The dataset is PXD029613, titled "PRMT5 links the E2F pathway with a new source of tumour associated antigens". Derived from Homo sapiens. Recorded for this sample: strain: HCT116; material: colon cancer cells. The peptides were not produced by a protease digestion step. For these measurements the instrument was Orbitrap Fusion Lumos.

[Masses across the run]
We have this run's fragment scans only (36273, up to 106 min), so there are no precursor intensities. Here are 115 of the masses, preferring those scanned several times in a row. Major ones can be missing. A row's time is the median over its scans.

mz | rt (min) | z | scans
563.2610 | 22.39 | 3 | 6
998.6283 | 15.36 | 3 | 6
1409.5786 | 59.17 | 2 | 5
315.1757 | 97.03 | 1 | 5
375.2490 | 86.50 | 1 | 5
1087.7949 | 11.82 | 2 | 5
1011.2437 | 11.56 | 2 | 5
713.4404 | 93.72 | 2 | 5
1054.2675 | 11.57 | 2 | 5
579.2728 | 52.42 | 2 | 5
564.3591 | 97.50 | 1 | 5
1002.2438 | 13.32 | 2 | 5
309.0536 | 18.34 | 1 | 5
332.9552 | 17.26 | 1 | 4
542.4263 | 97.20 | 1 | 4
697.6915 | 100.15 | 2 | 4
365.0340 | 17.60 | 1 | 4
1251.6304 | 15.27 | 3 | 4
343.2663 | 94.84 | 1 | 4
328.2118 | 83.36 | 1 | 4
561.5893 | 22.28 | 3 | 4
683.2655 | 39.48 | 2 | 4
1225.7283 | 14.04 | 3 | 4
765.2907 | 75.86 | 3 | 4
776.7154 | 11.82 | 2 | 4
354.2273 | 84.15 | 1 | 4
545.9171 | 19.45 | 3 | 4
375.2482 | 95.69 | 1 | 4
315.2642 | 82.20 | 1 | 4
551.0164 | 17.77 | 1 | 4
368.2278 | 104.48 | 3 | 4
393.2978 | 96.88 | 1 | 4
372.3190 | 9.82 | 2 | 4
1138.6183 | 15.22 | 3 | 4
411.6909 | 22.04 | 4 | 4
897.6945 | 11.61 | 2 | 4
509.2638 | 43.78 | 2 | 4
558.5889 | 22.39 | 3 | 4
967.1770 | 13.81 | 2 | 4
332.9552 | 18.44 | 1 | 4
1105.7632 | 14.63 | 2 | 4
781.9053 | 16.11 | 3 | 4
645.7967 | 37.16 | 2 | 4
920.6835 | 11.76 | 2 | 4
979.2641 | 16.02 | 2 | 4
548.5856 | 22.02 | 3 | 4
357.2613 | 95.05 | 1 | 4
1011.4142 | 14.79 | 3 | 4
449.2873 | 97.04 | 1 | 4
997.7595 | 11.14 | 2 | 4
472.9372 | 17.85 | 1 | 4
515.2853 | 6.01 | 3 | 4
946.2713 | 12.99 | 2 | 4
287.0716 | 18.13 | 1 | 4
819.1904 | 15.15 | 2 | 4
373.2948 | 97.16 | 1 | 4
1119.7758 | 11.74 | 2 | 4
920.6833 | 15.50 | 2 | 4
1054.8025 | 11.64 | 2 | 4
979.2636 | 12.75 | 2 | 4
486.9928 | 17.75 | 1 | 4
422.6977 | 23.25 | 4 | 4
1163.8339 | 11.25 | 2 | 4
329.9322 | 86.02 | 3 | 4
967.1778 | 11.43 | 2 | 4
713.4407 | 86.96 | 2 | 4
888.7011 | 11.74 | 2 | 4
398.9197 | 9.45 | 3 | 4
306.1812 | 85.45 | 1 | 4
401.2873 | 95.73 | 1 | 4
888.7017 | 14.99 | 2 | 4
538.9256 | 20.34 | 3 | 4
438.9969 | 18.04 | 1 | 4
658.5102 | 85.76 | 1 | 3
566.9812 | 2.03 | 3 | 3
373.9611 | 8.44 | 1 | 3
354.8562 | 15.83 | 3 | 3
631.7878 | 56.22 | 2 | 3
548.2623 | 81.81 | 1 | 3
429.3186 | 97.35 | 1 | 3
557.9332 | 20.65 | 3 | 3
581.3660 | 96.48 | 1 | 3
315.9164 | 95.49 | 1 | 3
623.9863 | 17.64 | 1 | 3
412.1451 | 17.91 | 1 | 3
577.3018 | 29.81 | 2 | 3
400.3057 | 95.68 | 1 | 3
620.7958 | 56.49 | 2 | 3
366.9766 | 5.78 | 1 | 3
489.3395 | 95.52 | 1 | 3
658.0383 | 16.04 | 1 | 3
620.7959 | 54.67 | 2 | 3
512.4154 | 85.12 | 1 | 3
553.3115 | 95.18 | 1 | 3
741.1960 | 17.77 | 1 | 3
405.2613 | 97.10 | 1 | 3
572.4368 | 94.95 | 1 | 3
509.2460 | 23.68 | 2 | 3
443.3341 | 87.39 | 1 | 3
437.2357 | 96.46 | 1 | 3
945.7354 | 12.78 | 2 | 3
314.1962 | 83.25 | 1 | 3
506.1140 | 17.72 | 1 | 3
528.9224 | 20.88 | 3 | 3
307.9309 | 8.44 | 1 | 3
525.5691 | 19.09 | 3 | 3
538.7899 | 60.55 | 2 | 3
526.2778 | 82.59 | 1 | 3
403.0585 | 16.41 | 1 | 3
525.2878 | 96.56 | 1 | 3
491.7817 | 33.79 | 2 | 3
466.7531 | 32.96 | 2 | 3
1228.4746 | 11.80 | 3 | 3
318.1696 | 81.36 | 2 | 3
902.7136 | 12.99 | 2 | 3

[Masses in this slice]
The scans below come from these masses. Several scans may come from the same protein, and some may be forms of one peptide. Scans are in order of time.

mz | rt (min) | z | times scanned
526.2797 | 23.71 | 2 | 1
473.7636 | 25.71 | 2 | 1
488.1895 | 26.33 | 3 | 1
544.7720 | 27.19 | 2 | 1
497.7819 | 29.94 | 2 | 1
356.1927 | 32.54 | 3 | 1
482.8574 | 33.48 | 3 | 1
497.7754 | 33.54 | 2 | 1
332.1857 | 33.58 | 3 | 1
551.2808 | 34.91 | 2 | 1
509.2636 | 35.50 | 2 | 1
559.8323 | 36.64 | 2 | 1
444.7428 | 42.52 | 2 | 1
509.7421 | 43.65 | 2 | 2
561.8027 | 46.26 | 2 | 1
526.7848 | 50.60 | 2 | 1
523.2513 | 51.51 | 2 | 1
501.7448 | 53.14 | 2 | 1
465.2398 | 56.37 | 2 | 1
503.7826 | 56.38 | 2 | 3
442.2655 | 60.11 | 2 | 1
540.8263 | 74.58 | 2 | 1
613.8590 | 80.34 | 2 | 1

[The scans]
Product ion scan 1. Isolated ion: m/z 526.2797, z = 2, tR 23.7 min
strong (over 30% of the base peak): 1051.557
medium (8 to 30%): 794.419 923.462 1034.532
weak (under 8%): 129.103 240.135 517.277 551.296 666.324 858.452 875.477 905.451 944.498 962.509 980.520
Assignments: 551.30 y5, 666.32 y6 +D, 794.42 y7 +K, 923.46 y8 +E, 875.48 b7, 962.51 b8 +S, 905.45 y8-18, 240.14 b2-18, 858.45 b7-17, 944.50 b8-18, 517.28 precursor-18^2+, 1051.56 precursor
Matches:
* KEKDRFASA (0.99)
Protein: Protein PALS1 (PALS1, Q8N3R9)

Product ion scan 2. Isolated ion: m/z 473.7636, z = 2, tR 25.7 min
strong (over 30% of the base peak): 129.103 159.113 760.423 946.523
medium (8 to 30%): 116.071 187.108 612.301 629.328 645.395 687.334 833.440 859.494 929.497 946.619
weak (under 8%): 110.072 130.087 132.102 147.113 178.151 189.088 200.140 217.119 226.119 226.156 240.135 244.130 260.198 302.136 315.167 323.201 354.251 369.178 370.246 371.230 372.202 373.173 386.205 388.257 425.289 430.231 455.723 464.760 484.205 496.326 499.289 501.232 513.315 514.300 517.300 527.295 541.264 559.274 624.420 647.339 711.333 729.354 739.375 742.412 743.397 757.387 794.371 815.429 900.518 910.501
Assignments: 132.10 y1 +L, 260.20 y2 +K, 388.26 y3 +Q, 517.30 y4 +E, 645.40 y5 +K, 323.20 y5^2+, 760.42 y6 +D, 859.49 y7 +V, 187.11 b2 +SV, 302.14 b3 +D, 430.23 b4 +K, 559.27 b5 +E, 687.33 b6 +Q, 815.43 b7 +K, 370.25 y3-18, 371.23 y3-17, 499.29 y4-18, 742.41 y6-18, 743.40 y6-17, 372.20 y6-17^2+, 541.26 b5-18, 159.11 a2, 464.76 precursor-18^2+, 946.52 precursor, 244.13 int DK, 373.17 int DKE, 386.21 int KEQ, 501.23 int DKEQ, 514.30 int KEQK
Matches:
* SVDKEQKL (0.99)
Protein: Protein Mis18-alpha (MIS18A, Q9NYP9)

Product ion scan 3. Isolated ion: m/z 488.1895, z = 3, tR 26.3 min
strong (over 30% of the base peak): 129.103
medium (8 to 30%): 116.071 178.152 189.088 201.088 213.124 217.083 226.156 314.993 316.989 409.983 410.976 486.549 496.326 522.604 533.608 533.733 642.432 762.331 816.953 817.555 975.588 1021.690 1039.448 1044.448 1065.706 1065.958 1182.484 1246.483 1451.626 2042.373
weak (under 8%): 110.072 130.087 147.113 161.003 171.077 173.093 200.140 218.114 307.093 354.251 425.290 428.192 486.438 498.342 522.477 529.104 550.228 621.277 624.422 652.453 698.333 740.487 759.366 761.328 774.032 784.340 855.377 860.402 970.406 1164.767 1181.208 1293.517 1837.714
Assignments: 218.11 y2 +QA, 621.28 y5 +HEH, 784.34 y6 +Y, 855.38 y7 +A, 428.19 y7^2+, 970.41 y8 +D, 550.23 y9^2+ +E, 1246.48 y10 +M(ox), 217.08 b2 +SE, 201.09 y2-17, 1182.48 y10-64, 189.09 a2, 110.07 Imm-H
Matches:
* SEM(ox)EDAYHEHQA (0.99)
Protein: Splicing factor, proline- and glutamine-rich (SFPQ, P23246)

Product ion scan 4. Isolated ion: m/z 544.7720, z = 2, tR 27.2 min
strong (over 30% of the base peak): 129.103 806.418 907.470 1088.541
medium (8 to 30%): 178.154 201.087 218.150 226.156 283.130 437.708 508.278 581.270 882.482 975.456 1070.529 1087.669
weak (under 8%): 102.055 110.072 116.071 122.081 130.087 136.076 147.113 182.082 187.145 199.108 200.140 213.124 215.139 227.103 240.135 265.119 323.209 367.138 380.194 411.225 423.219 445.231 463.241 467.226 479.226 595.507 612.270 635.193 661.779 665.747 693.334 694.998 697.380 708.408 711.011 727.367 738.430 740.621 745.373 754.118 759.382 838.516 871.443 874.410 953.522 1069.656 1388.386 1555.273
Assignments: 182.08 y1 +Y, 283.13 y2 +T, 411.23 y3 +K, 508.28 y4 +P, 759.38 y6 +HN, 380.19 y6^2+, 874.41 y7 +D, 437.71 y7^2+, 975.46 y8 +T, 215.14 b2 +LT, 467.23 b4 +DH, 581.27 b5 +N, 806.42 b7 +PK, 907.47 b8 +T, 265.12 y2-18, 479.23 y8-18^2+, 445.23 b8-18^2+, 187.15 a2, 1088.54 precursor, 367.14 int DHN, 110.07 Imm-H, 136.08 Imm-Y
Matches:
* LTDHNPKTY (0.99)
Protein: Cullin-7 (CUL7, Q14999) (or a close relative)

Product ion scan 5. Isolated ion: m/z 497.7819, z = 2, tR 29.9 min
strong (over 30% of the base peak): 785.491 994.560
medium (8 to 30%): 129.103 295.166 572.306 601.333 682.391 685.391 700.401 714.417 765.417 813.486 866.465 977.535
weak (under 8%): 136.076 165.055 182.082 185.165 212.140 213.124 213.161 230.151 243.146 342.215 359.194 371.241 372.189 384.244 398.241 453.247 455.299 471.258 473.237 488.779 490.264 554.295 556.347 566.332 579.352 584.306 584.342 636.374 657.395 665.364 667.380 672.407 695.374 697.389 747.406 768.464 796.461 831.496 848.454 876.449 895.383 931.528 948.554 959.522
Assignments: 182.08 y1 +Y, 295.17 y2 +L, 579.35 y5 +GKV, 636.37 y6 +G, 765.42 y7 +E, 866.47 y8 +T, 230.15 b2 +KT, 359.19 b3 +E, 473.24 b5 +GG, 601.33 b6 +K, 700.40 b7 +V, 813.49 b8 +L, 747.41 y7-18, 848.45 y8-18, 212.14 b2-18, 213.12 b2-17, 584.31 b6-17, 682.39 b7-18, 796.46 b8-17, 398.24 b8-18^2+, 672.41 a7, 785.49 a8, 488.78 precursor-18^2+, 994.56 precursor, 243.15 int GGK, 342.22 int GGKV, 372.19 int EGGK, 136.08 Imm-Y
Matches:
* KTEGGKVLY (0.99)
Protein: M-phase phosphoprotein 8 (MPHOSPH8, Q99549)

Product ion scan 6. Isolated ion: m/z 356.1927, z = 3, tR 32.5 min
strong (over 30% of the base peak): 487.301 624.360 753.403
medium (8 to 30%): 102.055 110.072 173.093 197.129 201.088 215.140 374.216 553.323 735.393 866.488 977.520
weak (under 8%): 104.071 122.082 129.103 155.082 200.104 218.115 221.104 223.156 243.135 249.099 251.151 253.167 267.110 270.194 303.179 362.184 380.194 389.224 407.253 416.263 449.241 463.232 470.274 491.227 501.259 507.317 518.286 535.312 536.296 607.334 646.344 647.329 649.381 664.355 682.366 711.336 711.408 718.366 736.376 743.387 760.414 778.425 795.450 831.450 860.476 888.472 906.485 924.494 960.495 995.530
Assignments: 218.12 y2 +QA, 374.22 y3 +R, 487.30 y4 +L, 624.36 y5 +H, 753.40 y6 +E, 866.49 y7 +L, 995.53 y8 +E, 201.09 b2 +AE, 977.52 b8, 200.10 y2-18, 470.27 y4-17, 607.33 y5-17, 735.39 y6-18, 736.38 y6-17, 831.45 b7-18, 960.50 b8-17, 173.09 a2, 215.14 int EL-28, 223.16 int HL-28, 243.14 int EL, 249.10 int EH-18, 251.15 int HL, 267.11 int EH, 270.19 int LR, 362.18 int LEH-18, 380.19 int LEH, 407.25 int HLR, 535.31 int HLRQ, 536.30 int EHLR, 102.06 Imm-E, 110.07 Imm-H
Matches:
* AELEHLRQA (0.99)
Protein: Ski oncogene (SKI, P12755)

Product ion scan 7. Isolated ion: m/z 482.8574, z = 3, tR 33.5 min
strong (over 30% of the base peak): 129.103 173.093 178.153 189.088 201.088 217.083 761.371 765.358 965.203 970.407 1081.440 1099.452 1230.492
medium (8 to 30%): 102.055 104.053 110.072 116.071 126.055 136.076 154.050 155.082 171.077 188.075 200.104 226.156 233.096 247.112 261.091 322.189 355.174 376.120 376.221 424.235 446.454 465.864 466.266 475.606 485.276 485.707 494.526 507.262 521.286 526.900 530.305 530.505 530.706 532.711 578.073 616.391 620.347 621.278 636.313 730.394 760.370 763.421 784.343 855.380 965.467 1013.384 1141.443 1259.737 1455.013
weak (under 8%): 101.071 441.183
Relative to scan 3, the neutral mass is about 16.00 Da lighter. The peaks in common include scan 3's b2, y5, y6, y7 and y8. Moved by the same mass: that scan's y10 to 1230.49.
Assignments: 355.17 y3 +HQA, 621.28 y5 +HE, 784.34 y6 +Y, 855.38 y7 +A, 970.41 y8 +D, 485.71 y8^2+, 1099.45 y9 +E, 1230.49 y10 +M, 217.08 b2 +SE, 200.10 y2-18, 201.09 y2-17, 1081.44 y9-18, 189.09 a2, 376.12 int MED, 101.07 Imm-Q, 102.06 Imm-E, 104.05 Imm-M, 110.07 Imm-H, 136.08 Imm-Y
Matches:
* SEMEDAYHEHQA (0.99)
Protein: Splicing factor, proline- and glutamine-rich (SFPQ, P23246)

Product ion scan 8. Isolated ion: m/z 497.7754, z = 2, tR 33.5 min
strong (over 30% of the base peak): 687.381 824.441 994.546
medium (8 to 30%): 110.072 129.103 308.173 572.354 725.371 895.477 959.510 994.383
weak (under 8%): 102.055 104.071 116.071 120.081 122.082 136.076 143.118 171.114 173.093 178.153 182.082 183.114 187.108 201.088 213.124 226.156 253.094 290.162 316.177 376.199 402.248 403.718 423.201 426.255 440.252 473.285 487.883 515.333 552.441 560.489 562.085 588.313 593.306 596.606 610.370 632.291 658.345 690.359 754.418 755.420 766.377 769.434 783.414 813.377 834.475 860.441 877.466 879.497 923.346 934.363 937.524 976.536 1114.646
Assignments: 402.25 y3 +QRV, 515.33 y4 +I, 572.35 y5 +G, 687.38 y6 +D, 824.44 y7 +H, 937.52 y8 +L, 171.11 b2 +GL, 308.17 b3 +H, 423.20 b4 +D, 593.31 b6 +GI, 877.47 b8 +QR, 403.72 y7-18^2+, 290.16 b3-18, 860.44 b8-17, 143.12 a2, 994.55 precursor, 253.09 int HD, 110.07 Imm-H
Matches:
* GLHDGIQRV (0.99)
Protein: Bifunctional heparan sulfate N-deacetylase/N-sulfotransferase 1 (NDST1, P52848) (or a close relative)

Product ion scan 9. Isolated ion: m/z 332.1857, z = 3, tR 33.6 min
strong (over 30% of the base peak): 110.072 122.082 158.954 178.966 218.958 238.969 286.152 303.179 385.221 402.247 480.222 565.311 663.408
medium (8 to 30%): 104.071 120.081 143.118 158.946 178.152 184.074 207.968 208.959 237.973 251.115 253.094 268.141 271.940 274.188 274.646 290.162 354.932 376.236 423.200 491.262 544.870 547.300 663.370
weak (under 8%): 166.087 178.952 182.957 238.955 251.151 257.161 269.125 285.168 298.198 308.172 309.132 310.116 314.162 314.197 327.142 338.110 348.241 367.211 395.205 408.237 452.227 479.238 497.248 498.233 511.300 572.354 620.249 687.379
Same neutral mass as scan 8, at another charge and at about the same time. The peaks in common include scan 8's b3, b4, y3, y5 and y6.
Assignments: 274.19 y2 +RV, 402.25 y3 +Q, 572.35 y5 +GI, 687.38 y6 +D, 308.17 b3 +GLH, 423.20 b4 +D, 480.22 b5 +G, 257.16 y2-17, 385.22 y3-17, 290.16 b3-18, 143.12 a2, 395.21 a4, 452.23 a5, 310.12 int HDG, 110.07 Imm-H
Matches:
* GLHDGIQRV (0.99)
Protein: Bifunctional heparan sulfate N-deacetylase/N-sulfotransferase 1 (NDST1, P52848) (or a close relative)

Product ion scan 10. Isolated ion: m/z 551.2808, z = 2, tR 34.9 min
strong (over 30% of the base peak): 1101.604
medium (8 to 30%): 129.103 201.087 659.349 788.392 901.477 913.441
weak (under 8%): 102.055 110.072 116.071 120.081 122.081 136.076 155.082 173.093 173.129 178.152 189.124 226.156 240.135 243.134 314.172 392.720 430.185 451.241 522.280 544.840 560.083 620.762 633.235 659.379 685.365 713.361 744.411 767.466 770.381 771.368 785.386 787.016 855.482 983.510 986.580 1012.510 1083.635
Assignments: 189.12 y2 +VA, 659.35 y6, 788.39 y7 +E, 901.48 y8 +L, 451.24 y8^2+, 201.09 b2 +AE, 314.17 b3 +L, 785.39 b7, 913.44 b8 +Q, 1012.51 b9 +V, 770.38 y7-18, 771.37 y7-17, 173.09 a2, 102.06 Imm-E
Matches:
* AELEGREQVA (0.99)
Protein: E3 ubiquitin-protein ligase TRIM56 (TRIM56, Q9BRZ2)

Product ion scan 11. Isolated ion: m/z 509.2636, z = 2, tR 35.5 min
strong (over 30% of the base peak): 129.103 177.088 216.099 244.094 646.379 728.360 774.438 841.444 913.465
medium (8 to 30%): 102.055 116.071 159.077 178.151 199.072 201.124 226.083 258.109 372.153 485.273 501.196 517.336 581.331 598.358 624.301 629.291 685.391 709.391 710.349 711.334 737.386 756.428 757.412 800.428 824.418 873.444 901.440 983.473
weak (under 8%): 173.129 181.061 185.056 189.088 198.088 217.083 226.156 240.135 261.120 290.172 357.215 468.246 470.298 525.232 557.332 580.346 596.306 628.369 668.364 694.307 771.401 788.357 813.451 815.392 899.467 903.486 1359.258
Assignments: 177.09 y2 +SA, 290.17 y3 +L, 517.34 y5 +KV, 646.38 y6 +E, 774.44 y7 +Q, 903.49 y8 +E, 244.09 b2 +NE, 372.15 b3 +Q, 501.20 b4 +E, 629.29 b5 +K, 728.36 b6 +V, 841.44 b7 +L, 159.08 y2-18, 628.37 y6-18, 756.43 y7-18, 757.41 y7-17, 226.08 b2-18, 710.35 b6-18, 711.33 b6-17, 824.42 b7-17, 216.10 a2, 813.45 a7, 173.13 int LS-28, 201.12 int LS, 258.11 int EQ, 357.22 int EKV, 470.30 int EKVL, 485.27 int QEKV, 102.06 Imm-E
Matches:
* NEQEKVLSA (0.99)
Protein: Zinc finger protein 518B (ZNF518B, Q9C0D4)

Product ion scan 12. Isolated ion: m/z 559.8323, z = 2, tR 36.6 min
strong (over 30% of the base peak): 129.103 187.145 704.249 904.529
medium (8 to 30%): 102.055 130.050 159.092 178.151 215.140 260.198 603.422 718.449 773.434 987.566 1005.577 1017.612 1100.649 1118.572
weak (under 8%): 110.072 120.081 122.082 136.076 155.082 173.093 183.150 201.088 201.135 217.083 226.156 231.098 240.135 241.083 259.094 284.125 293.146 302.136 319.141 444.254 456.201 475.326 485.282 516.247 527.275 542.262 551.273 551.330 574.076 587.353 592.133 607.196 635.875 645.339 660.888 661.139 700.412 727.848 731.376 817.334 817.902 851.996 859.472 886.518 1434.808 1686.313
Assignments: 260.20 y2 +KL, 475.33 y4 +SK, 603.42 y5 +K, 718.45 y6 +D, 904.53 y7 +W, 1017.61 y8 +L, 215.14 b2 +TL, 516.25 b4 +WD, 731.38 b6 +KS, 859.47 b7 +K, 987.57 b8 +K, 886.52 y7-18, 444.25 y7-17^2+, 485.28 b8-18^2+, 187.15 a2, 159.09 Imm-W
Matches:
* TLWDKSKKL (0.99)
Protein: tRNA-dihydrouridine(20) synthase [NAD(P)+]-like (DUS2, Q9NX74)

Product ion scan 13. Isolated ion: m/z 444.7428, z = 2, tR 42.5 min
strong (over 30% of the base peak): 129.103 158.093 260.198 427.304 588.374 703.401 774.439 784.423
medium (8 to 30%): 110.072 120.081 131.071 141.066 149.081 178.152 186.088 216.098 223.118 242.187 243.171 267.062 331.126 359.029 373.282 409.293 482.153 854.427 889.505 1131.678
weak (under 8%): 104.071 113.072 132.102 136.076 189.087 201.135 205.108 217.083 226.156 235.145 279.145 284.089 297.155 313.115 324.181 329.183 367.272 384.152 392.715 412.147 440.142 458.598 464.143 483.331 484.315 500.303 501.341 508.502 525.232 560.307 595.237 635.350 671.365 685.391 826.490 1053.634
Assignments: 132.10 y1 +L, 260.20 y2 +K, 373.28 y3 +I, 501.34 y4 +Q, 588.37 y5 +S, 703.40 y6 +D, 774.44 y7 +A, 186.09 b2 +NA, 242.19 y2-18, 243.17 y2-17, 483.33 y4-18, 484.32 y4-17, 685.39 y6-18, 284.09 b3-17, 158.09 a2, 313.12 int DSQ-18, 329.18 int SQI, 331.13 int DSQ
Matches:
* NADSQIKL (0.99)
Protein: Histone H1.0 (H1-0, P07305)

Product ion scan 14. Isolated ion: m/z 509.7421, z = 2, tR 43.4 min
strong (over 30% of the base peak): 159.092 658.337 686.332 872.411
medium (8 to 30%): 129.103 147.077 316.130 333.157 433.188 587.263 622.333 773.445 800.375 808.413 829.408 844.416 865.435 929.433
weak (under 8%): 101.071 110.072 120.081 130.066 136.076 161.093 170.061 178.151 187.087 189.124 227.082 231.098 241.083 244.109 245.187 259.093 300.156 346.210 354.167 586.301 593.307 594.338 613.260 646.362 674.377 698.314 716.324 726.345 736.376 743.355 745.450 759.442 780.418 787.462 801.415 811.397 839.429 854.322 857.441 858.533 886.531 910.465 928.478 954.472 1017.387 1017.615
Assignments: 147.08 y2 +GA, 333.16 y3 +W, 586.30 y6 +PGV, 433.19 b3 +REM(ox), 587.26 b5 +PG, 686.33 b6 +V, 872.41 b7 +W, 929.43 b8 +G, 622.33 b6-64, 808.41 b7-64, 865.44 b8-64, 658.34 a6, 844.42 a7, 244.11 int WG, 159.09 Imm-W
Matches:
* REM(ox)PGVWGA (0.99)
Protein: Cip1-interacting zinc finger protein (CIZ1, Q9ULV3)

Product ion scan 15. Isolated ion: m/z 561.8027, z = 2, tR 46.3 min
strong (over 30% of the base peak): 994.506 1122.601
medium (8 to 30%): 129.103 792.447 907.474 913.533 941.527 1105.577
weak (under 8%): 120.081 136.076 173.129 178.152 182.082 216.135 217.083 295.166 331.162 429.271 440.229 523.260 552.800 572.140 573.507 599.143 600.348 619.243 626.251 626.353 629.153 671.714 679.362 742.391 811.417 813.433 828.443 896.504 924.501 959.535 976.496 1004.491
Assignments: 182.08 y1 +Y, 295.17 y2 +L, 523.26 y4 +PM, 679.36 y5 +R, 792.45 y6 +L, 907.47 y7 +D, 994.51 y8 +S, 216.14 b2 +KS, 331.16 b3 +D, 600.35 b5 +LR, 828.44 b7 +PM, 941.53 b8 +L, 976.50 y8-18, 811.42 b7-17, 924.50 b8-17, 913.53 a8, 552.80 precursor-18^2+, 1122.60 precursor, 136.08 Imm-Y
Matches:
* KSDLRPMLY (0.99)
Protein: Importin-11 (IPO11, Q9UI26)

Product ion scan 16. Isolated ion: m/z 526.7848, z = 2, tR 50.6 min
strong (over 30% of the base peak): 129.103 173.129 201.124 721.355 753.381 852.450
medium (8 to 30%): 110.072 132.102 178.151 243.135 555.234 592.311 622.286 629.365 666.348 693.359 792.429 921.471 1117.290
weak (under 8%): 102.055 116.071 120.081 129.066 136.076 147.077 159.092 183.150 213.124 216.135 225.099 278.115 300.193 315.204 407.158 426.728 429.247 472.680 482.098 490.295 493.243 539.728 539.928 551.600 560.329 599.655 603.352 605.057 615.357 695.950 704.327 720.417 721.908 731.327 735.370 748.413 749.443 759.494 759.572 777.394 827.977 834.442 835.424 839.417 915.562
Assignments: 132.10 y1 +I, 666.35 y5, 753.38 y6 +S, 852.45 y7 +V, 426.73 y7^2+, 201.12 b2 +SL, 300.19 b3 +V, 629.37 b6 +SKN, 792.43 b7 +Y, 921.47 b8 +E, 243.14 y2-18, 735.37 y6-18, 834.44 y7-18, 835.42 y7-17, 173.13 a2, 216.14 int SK, 278.12 int NY, 315.20 int VSK, 407.16 int NYE, 429.25 int VSKN, 493.24 int SKNY, 102.06 Imm-E, 136.08 Imm-Y
Matches:
* SLVSKNYEI (0.99)
Protein: Pre-mRNA-splicing factor SPF27 (BCAS2, O75934)

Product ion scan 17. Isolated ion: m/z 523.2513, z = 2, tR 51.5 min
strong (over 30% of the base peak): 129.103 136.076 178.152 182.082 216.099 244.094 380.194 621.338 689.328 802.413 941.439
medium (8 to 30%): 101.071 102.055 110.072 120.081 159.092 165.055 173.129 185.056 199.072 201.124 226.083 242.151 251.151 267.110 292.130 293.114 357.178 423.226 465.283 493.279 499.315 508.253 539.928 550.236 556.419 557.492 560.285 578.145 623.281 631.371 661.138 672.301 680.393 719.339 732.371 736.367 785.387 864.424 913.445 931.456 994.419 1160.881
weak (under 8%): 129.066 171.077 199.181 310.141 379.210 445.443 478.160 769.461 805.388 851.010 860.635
Assignments: 182.08 y1 +Y, 310.14 y2 +Q, 423.23 y3 +L, 560.29 y4 +H, 689.33 y5 +E, 802.41 y6 +L, 931.46 y7 +E, 244.09 b2 +NE, 357.18 b3 +L, 623.28 b5 +EH, 736.37 b6 +L, 864.42 b7 +Q, 292.13 y2-18, 293.11 y2-17, 672.30 y5-17, 785.39 y6-17, 913.45 y7-18, 226.08 b2-18, 719.34 b6-17, 216.10 a2, 242.15 int LQ, 251.15 int HL, 267.11 int EH, 379.21 int HLQ, 380.19 int LEH, 493.28 int LEHL, 508.25 int EHLQ, 101.07 Imm-Q, 102.06 Imm-E, 110.07 Imm-H, 136.08 Imm-Y
Matches:
* NELEHLQY (0.99)
Protein: BBSome complex member BBS7 (BBS7, Q8IWZ6)

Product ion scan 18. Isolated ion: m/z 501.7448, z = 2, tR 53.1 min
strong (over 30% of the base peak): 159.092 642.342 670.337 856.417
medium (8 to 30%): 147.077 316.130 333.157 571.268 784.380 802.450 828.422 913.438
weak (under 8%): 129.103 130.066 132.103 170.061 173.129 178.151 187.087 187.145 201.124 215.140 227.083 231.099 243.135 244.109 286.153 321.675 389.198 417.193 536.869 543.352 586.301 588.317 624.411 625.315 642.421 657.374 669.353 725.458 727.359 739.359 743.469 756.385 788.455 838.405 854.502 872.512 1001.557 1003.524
Relative to scan 14, the neutral mass is about 15.99 Da lighter. Recurring here: scan 14's y2, y3 and y6. Moved by the same mass: that scan's b3 to 417.19, b5 to 571.27, b6 to 670.34, b7 to 856.42, b8 to 913.44.
Assignments: 147.08 y2 +GA, 333.16 y3 +W, 586.30 y6 +PGV, 286.15 b2 +RE, 417.19 b3 +M, 571.27 b5 +PG, 670.34 b6 +V, 856.42 b7 +W, 913.44 b8 +G, 838.41 b7-18, 389.20 a3, 642.34 a6, 828.42 a7, 244.11 int WG, 159.09 Imm-W
Matches:
* REMPGVWGA (0.99)
Protein: Cip1-interacting zinc finger protein (CIZ1, Q9ULV3)
Further peaks fit a co-eluting peptide: KLVTTVTEI (2+), giving 132.10 y1, 543.35 b5, 642.42 b6, 743.47 b7, 872.51 b8

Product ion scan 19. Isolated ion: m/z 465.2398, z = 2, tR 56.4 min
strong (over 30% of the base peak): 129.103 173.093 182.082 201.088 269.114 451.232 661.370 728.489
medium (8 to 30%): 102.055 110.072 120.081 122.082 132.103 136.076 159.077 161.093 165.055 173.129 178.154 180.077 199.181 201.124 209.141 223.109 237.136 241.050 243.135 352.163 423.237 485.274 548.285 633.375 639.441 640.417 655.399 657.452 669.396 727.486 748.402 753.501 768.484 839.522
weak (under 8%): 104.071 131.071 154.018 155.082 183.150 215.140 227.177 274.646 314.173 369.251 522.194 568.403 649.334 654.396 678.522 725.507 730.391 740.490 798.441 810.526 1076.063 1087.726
Assignments: 182.08 y1 +Y, 269.11 y2 +S, 237.14 b2 +HV, 352.16 b3 +D, 451.23 b4 +V, 548.29 b5 +P, 274.65 b5^2+, 661.37 b6 +L, 748.40 b7 +S, 730.39 b7-18, 209.14 a2, 423.24 a4, 633.38 a6, 314.17 int VDV, 110.07 Imm-H, 136.08 Imm-Y
Matches:
* HVDVPLSY (0.95)
Protein: Solute carrier organic anion transporter family member 1B3 (SLCO1B3, Q9NPD5) (or a close relative)

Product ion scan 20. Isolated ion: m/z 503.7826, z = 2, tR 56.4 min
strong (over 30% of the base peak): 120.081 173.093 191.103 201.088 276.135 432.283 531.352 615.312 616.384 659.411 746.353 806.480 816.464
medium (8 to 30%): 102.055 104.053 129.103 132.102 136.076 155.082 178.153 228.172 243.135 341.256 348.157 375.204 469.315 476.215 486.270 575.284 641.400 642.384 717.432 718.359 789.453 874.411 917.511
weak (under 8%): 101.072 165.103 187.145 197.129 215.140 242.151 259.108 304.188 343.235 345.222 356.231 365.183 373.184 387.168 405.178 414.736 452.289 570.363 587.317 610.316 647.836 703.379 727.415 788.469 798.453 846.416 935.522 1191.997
Assignments: 191.10 y2 +TA, 304.19 y3 +I, 432.28 y4 +K, 531.35 y5 +V, 659.41 y6 +Q, 806.48 y7 +F, 935.52 y8 +E, 201.09 b2 +AE, 348.16 b3 +F, 476.22 b4 +Q, 575.28 b5 +V, 703.38 b6 +K, 816.46 b7 +I, 917.51 b8 +T, 641.40 y6-18, 642.38 y6-17, 788.47 y7-18, 789.45 y7-17, 798.45 b7-18, 173.09 a2, 187.15 int IT-28, 197.13 int IT-18, 215.14 int IT, 228.17 int VK, 276.14 int FQ, 341.26 int VKI, 343.24 int KIT, 356.23 int QVK, 375.20 int FQV, 387.17 int EFQ-18, 405.18 int EFQ, 469.32 int QVKI, 101.07 Imm-Q, 102.06 Imm-E, 120.08 Imm-F
Matches:
* AEFQVKITA (0.99)
Protein: Activating transcription factor 7-interacting protein 1 (ATF7IP, Q6VMQ6)

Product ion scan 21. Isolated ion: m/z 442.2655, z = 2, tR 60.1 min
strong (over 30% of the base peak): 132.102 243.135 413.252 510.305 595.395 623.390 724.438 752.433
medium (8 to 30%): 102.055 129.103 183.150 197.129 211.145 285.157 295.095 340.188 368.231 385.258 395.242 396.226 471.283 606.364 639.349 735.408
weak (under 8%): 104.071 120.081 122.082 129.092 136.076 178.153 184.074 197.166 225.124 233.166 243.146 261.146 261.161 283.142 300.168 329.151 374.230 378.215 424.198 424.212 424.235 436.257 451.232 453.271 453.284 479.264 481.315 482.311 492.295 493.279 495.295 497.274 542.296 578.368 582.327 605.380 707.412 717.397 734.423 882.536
Assignments: 132.10 y1 +L, 261.15 y2 +E, 374.23 y3 +L, 471.28 y4 +P, 243.15 b2 +KN, 300.17 b3 +G, 413.25 b4 +I, 510.31 b5 +P, 623.39 b6 +L, 752.43 b7 +E, 243.14 y2-18, 453.27 y4-18, 283.14 b3-17, 395.24 b4-18, 396.23 b4-17, 492.30 b5-18, 493.28 b5-17, 605.38 b6-18, 606.36 b6-17, 734.42 b7-18, 735.41 b7-17, 385.26 a4, 482.31 a5, 595.40 a6, 724.44 a7, 183.15 int IP-28, 211.15 int IP, 285.16 int NGI, 340.19 int PLE, 102.06 Imm-E
Matches:
* KNGIPLEL (0.99)
Protein: Glutathione S-transferase theta-2B (GSTT2B, P0CG30) (or a close relative)

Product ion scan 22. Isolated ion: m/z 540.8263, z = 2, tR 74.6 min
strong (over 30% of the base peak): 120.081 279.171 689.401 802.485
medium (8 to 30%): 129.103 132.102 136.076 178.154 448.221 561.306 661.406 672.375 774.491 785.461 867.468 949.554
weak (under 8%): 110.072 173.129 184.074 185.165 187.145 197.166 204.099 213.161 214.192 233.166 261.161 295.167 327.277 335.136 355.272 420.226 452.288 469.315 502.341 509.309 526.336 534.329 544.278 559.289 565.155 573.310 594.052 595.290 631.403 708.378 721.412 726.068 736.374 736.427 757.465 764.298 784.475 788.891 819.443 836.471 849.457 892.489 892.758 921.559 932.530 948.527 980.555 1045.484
Assignments: 132.10 y1 +L, 279.17 y2 +F, 355.27 b3 +KII, 469.32 b4 +N, 526.34 b5 +G, 689.40 b6 +Y, 802.49 b7 +I, 949.55 b8 +F, 261.16 y2-18, 452.29 b4-17, 509.31 b5-17, 672.38 b6-17, 784.48 b7-18, 785.46 b7-17, 932.53 b8-17, 214.19 a2, 327.28 a3, 661.41 a6, 774.49 a7, 921.56 a8, 335.14 int NGY, 448.22 int INGY, 120.08 Imm-F, 136.08 Imm-Y
Matches:
* KIINGYIFL (0.99)
Protein: Importin-11 (IPO11, Q9UI26)

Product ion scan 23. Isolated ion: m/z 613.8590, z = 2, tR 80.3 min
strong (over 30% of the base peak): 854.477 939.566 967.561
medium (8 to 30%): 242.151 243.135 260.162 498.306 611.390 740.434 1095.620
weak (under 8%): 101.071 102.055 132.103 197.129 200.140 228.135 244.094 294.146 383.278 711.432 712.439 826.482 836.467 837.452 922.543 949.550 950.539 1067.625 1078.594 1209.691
Assignments: 132.10 y1 +I, 260.16 y3 +GA, 243.14 b2 +EI, 854.48 b7, 967.56 b8 +I, 1095.62 b10 +GA, 242.15 y3-18, 836.47 b7-18, 837.45 b7-17, 949.55 b8-18, 950.54 b8-17, 1078.59 b10-17, 102.06 a1, 826.48 a7, 939.57 a8, 1067.63 a10, 200.14 int IN-28, 228.14 int IN
Matches:
* EINDIRIIGAI (0.90)
Protein: Solute carrier family 12 member 2 (SLC12A2, P55011)
Further peaks fit a co-eluting peptide: RLLDLENIQI (2+), giving 383.28 b3, 498.31 b4, 611.39 b5, 740.43 b6

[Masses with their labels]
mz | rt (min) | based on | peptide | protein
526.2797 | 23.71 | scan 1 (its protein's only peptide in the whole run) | KEKDRFASA | PALS1 (rests on one peptide)
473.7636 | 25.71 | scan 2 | SVDKEQKL | MIS18A
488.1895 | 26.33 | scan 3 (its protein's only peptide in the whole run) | SEM(ox)EDAYHEHQA | SFPQ (rests on one peptide)
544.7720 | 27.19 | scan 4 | LTDHNPKTY | CUL7 (or a close relative)
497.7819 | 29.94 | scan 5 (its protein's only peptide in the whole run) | KTEGGKVLY | MPHOSPH8 (rests on one peptide)
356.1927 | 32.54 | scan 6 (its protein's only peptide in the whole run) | AELEHLRQA | SKI (rests on one peptide)
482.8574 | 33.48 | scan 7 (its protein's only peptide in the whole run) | SEMEDAYHEHQA | SFPQ (rests on one peptide)
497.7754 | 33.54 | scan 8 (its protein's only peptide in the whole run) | GLHDGIQRV | NDST1 (or a close relative) (rests on one peptide)
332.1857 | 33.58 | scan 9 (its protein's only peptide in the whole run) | GLHDGIQRV | NDST1 (or a close relative) (rests on one peptide)
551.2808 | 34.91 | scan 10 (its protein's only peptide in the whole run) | AELEGREQVA | TRIM56 (rests on one peptide)
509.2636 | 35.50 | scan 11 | NEQEKVLSA | ZNF518B
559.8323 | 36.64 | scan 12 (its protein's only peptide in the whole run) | TLWDKSKKL | DUS2 (rests on one peptide)
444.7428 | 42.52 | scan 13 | NADSQIKL | H1-0
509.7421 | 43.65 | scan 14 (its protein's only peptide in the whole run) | REM(ox)PGVWGA | CIZ1 (rests on one peptide)
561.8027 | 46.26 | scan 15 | KSDLRPMLY | IPO11
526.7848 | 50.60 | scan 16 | SLVSKNYEI | BCAS2
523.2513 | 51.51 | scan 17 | NELEHLQY | BBS7
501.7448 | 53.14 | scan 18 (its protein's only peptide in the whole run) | REMPGVWGA | CIZ1 (rests on one peptide)
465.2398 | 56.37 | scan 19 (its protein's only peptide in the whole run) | HVDVPLSY | SLCO1B3 (or a close relative) (rests on one peptide)
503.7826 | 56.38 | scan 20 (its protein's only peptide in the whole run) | AEFQVKITA | ATF7IP (rests on one peptide)
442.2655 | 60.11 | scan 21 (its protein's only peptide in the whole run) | KNGIPLEL | GSTT2B (or a close relative) (rests on one peptide)
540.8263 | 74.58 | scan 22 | KIINGYIFL | IPO11
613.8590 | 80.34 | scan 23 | EINDIRIIGAI | SLC12A2

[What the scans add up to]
- Scans 15 and 22: 2 peptides of Importin-11 (IPO11, Q9UI26). These scans cover residues 509-517 and 708-716 of its 975 residues.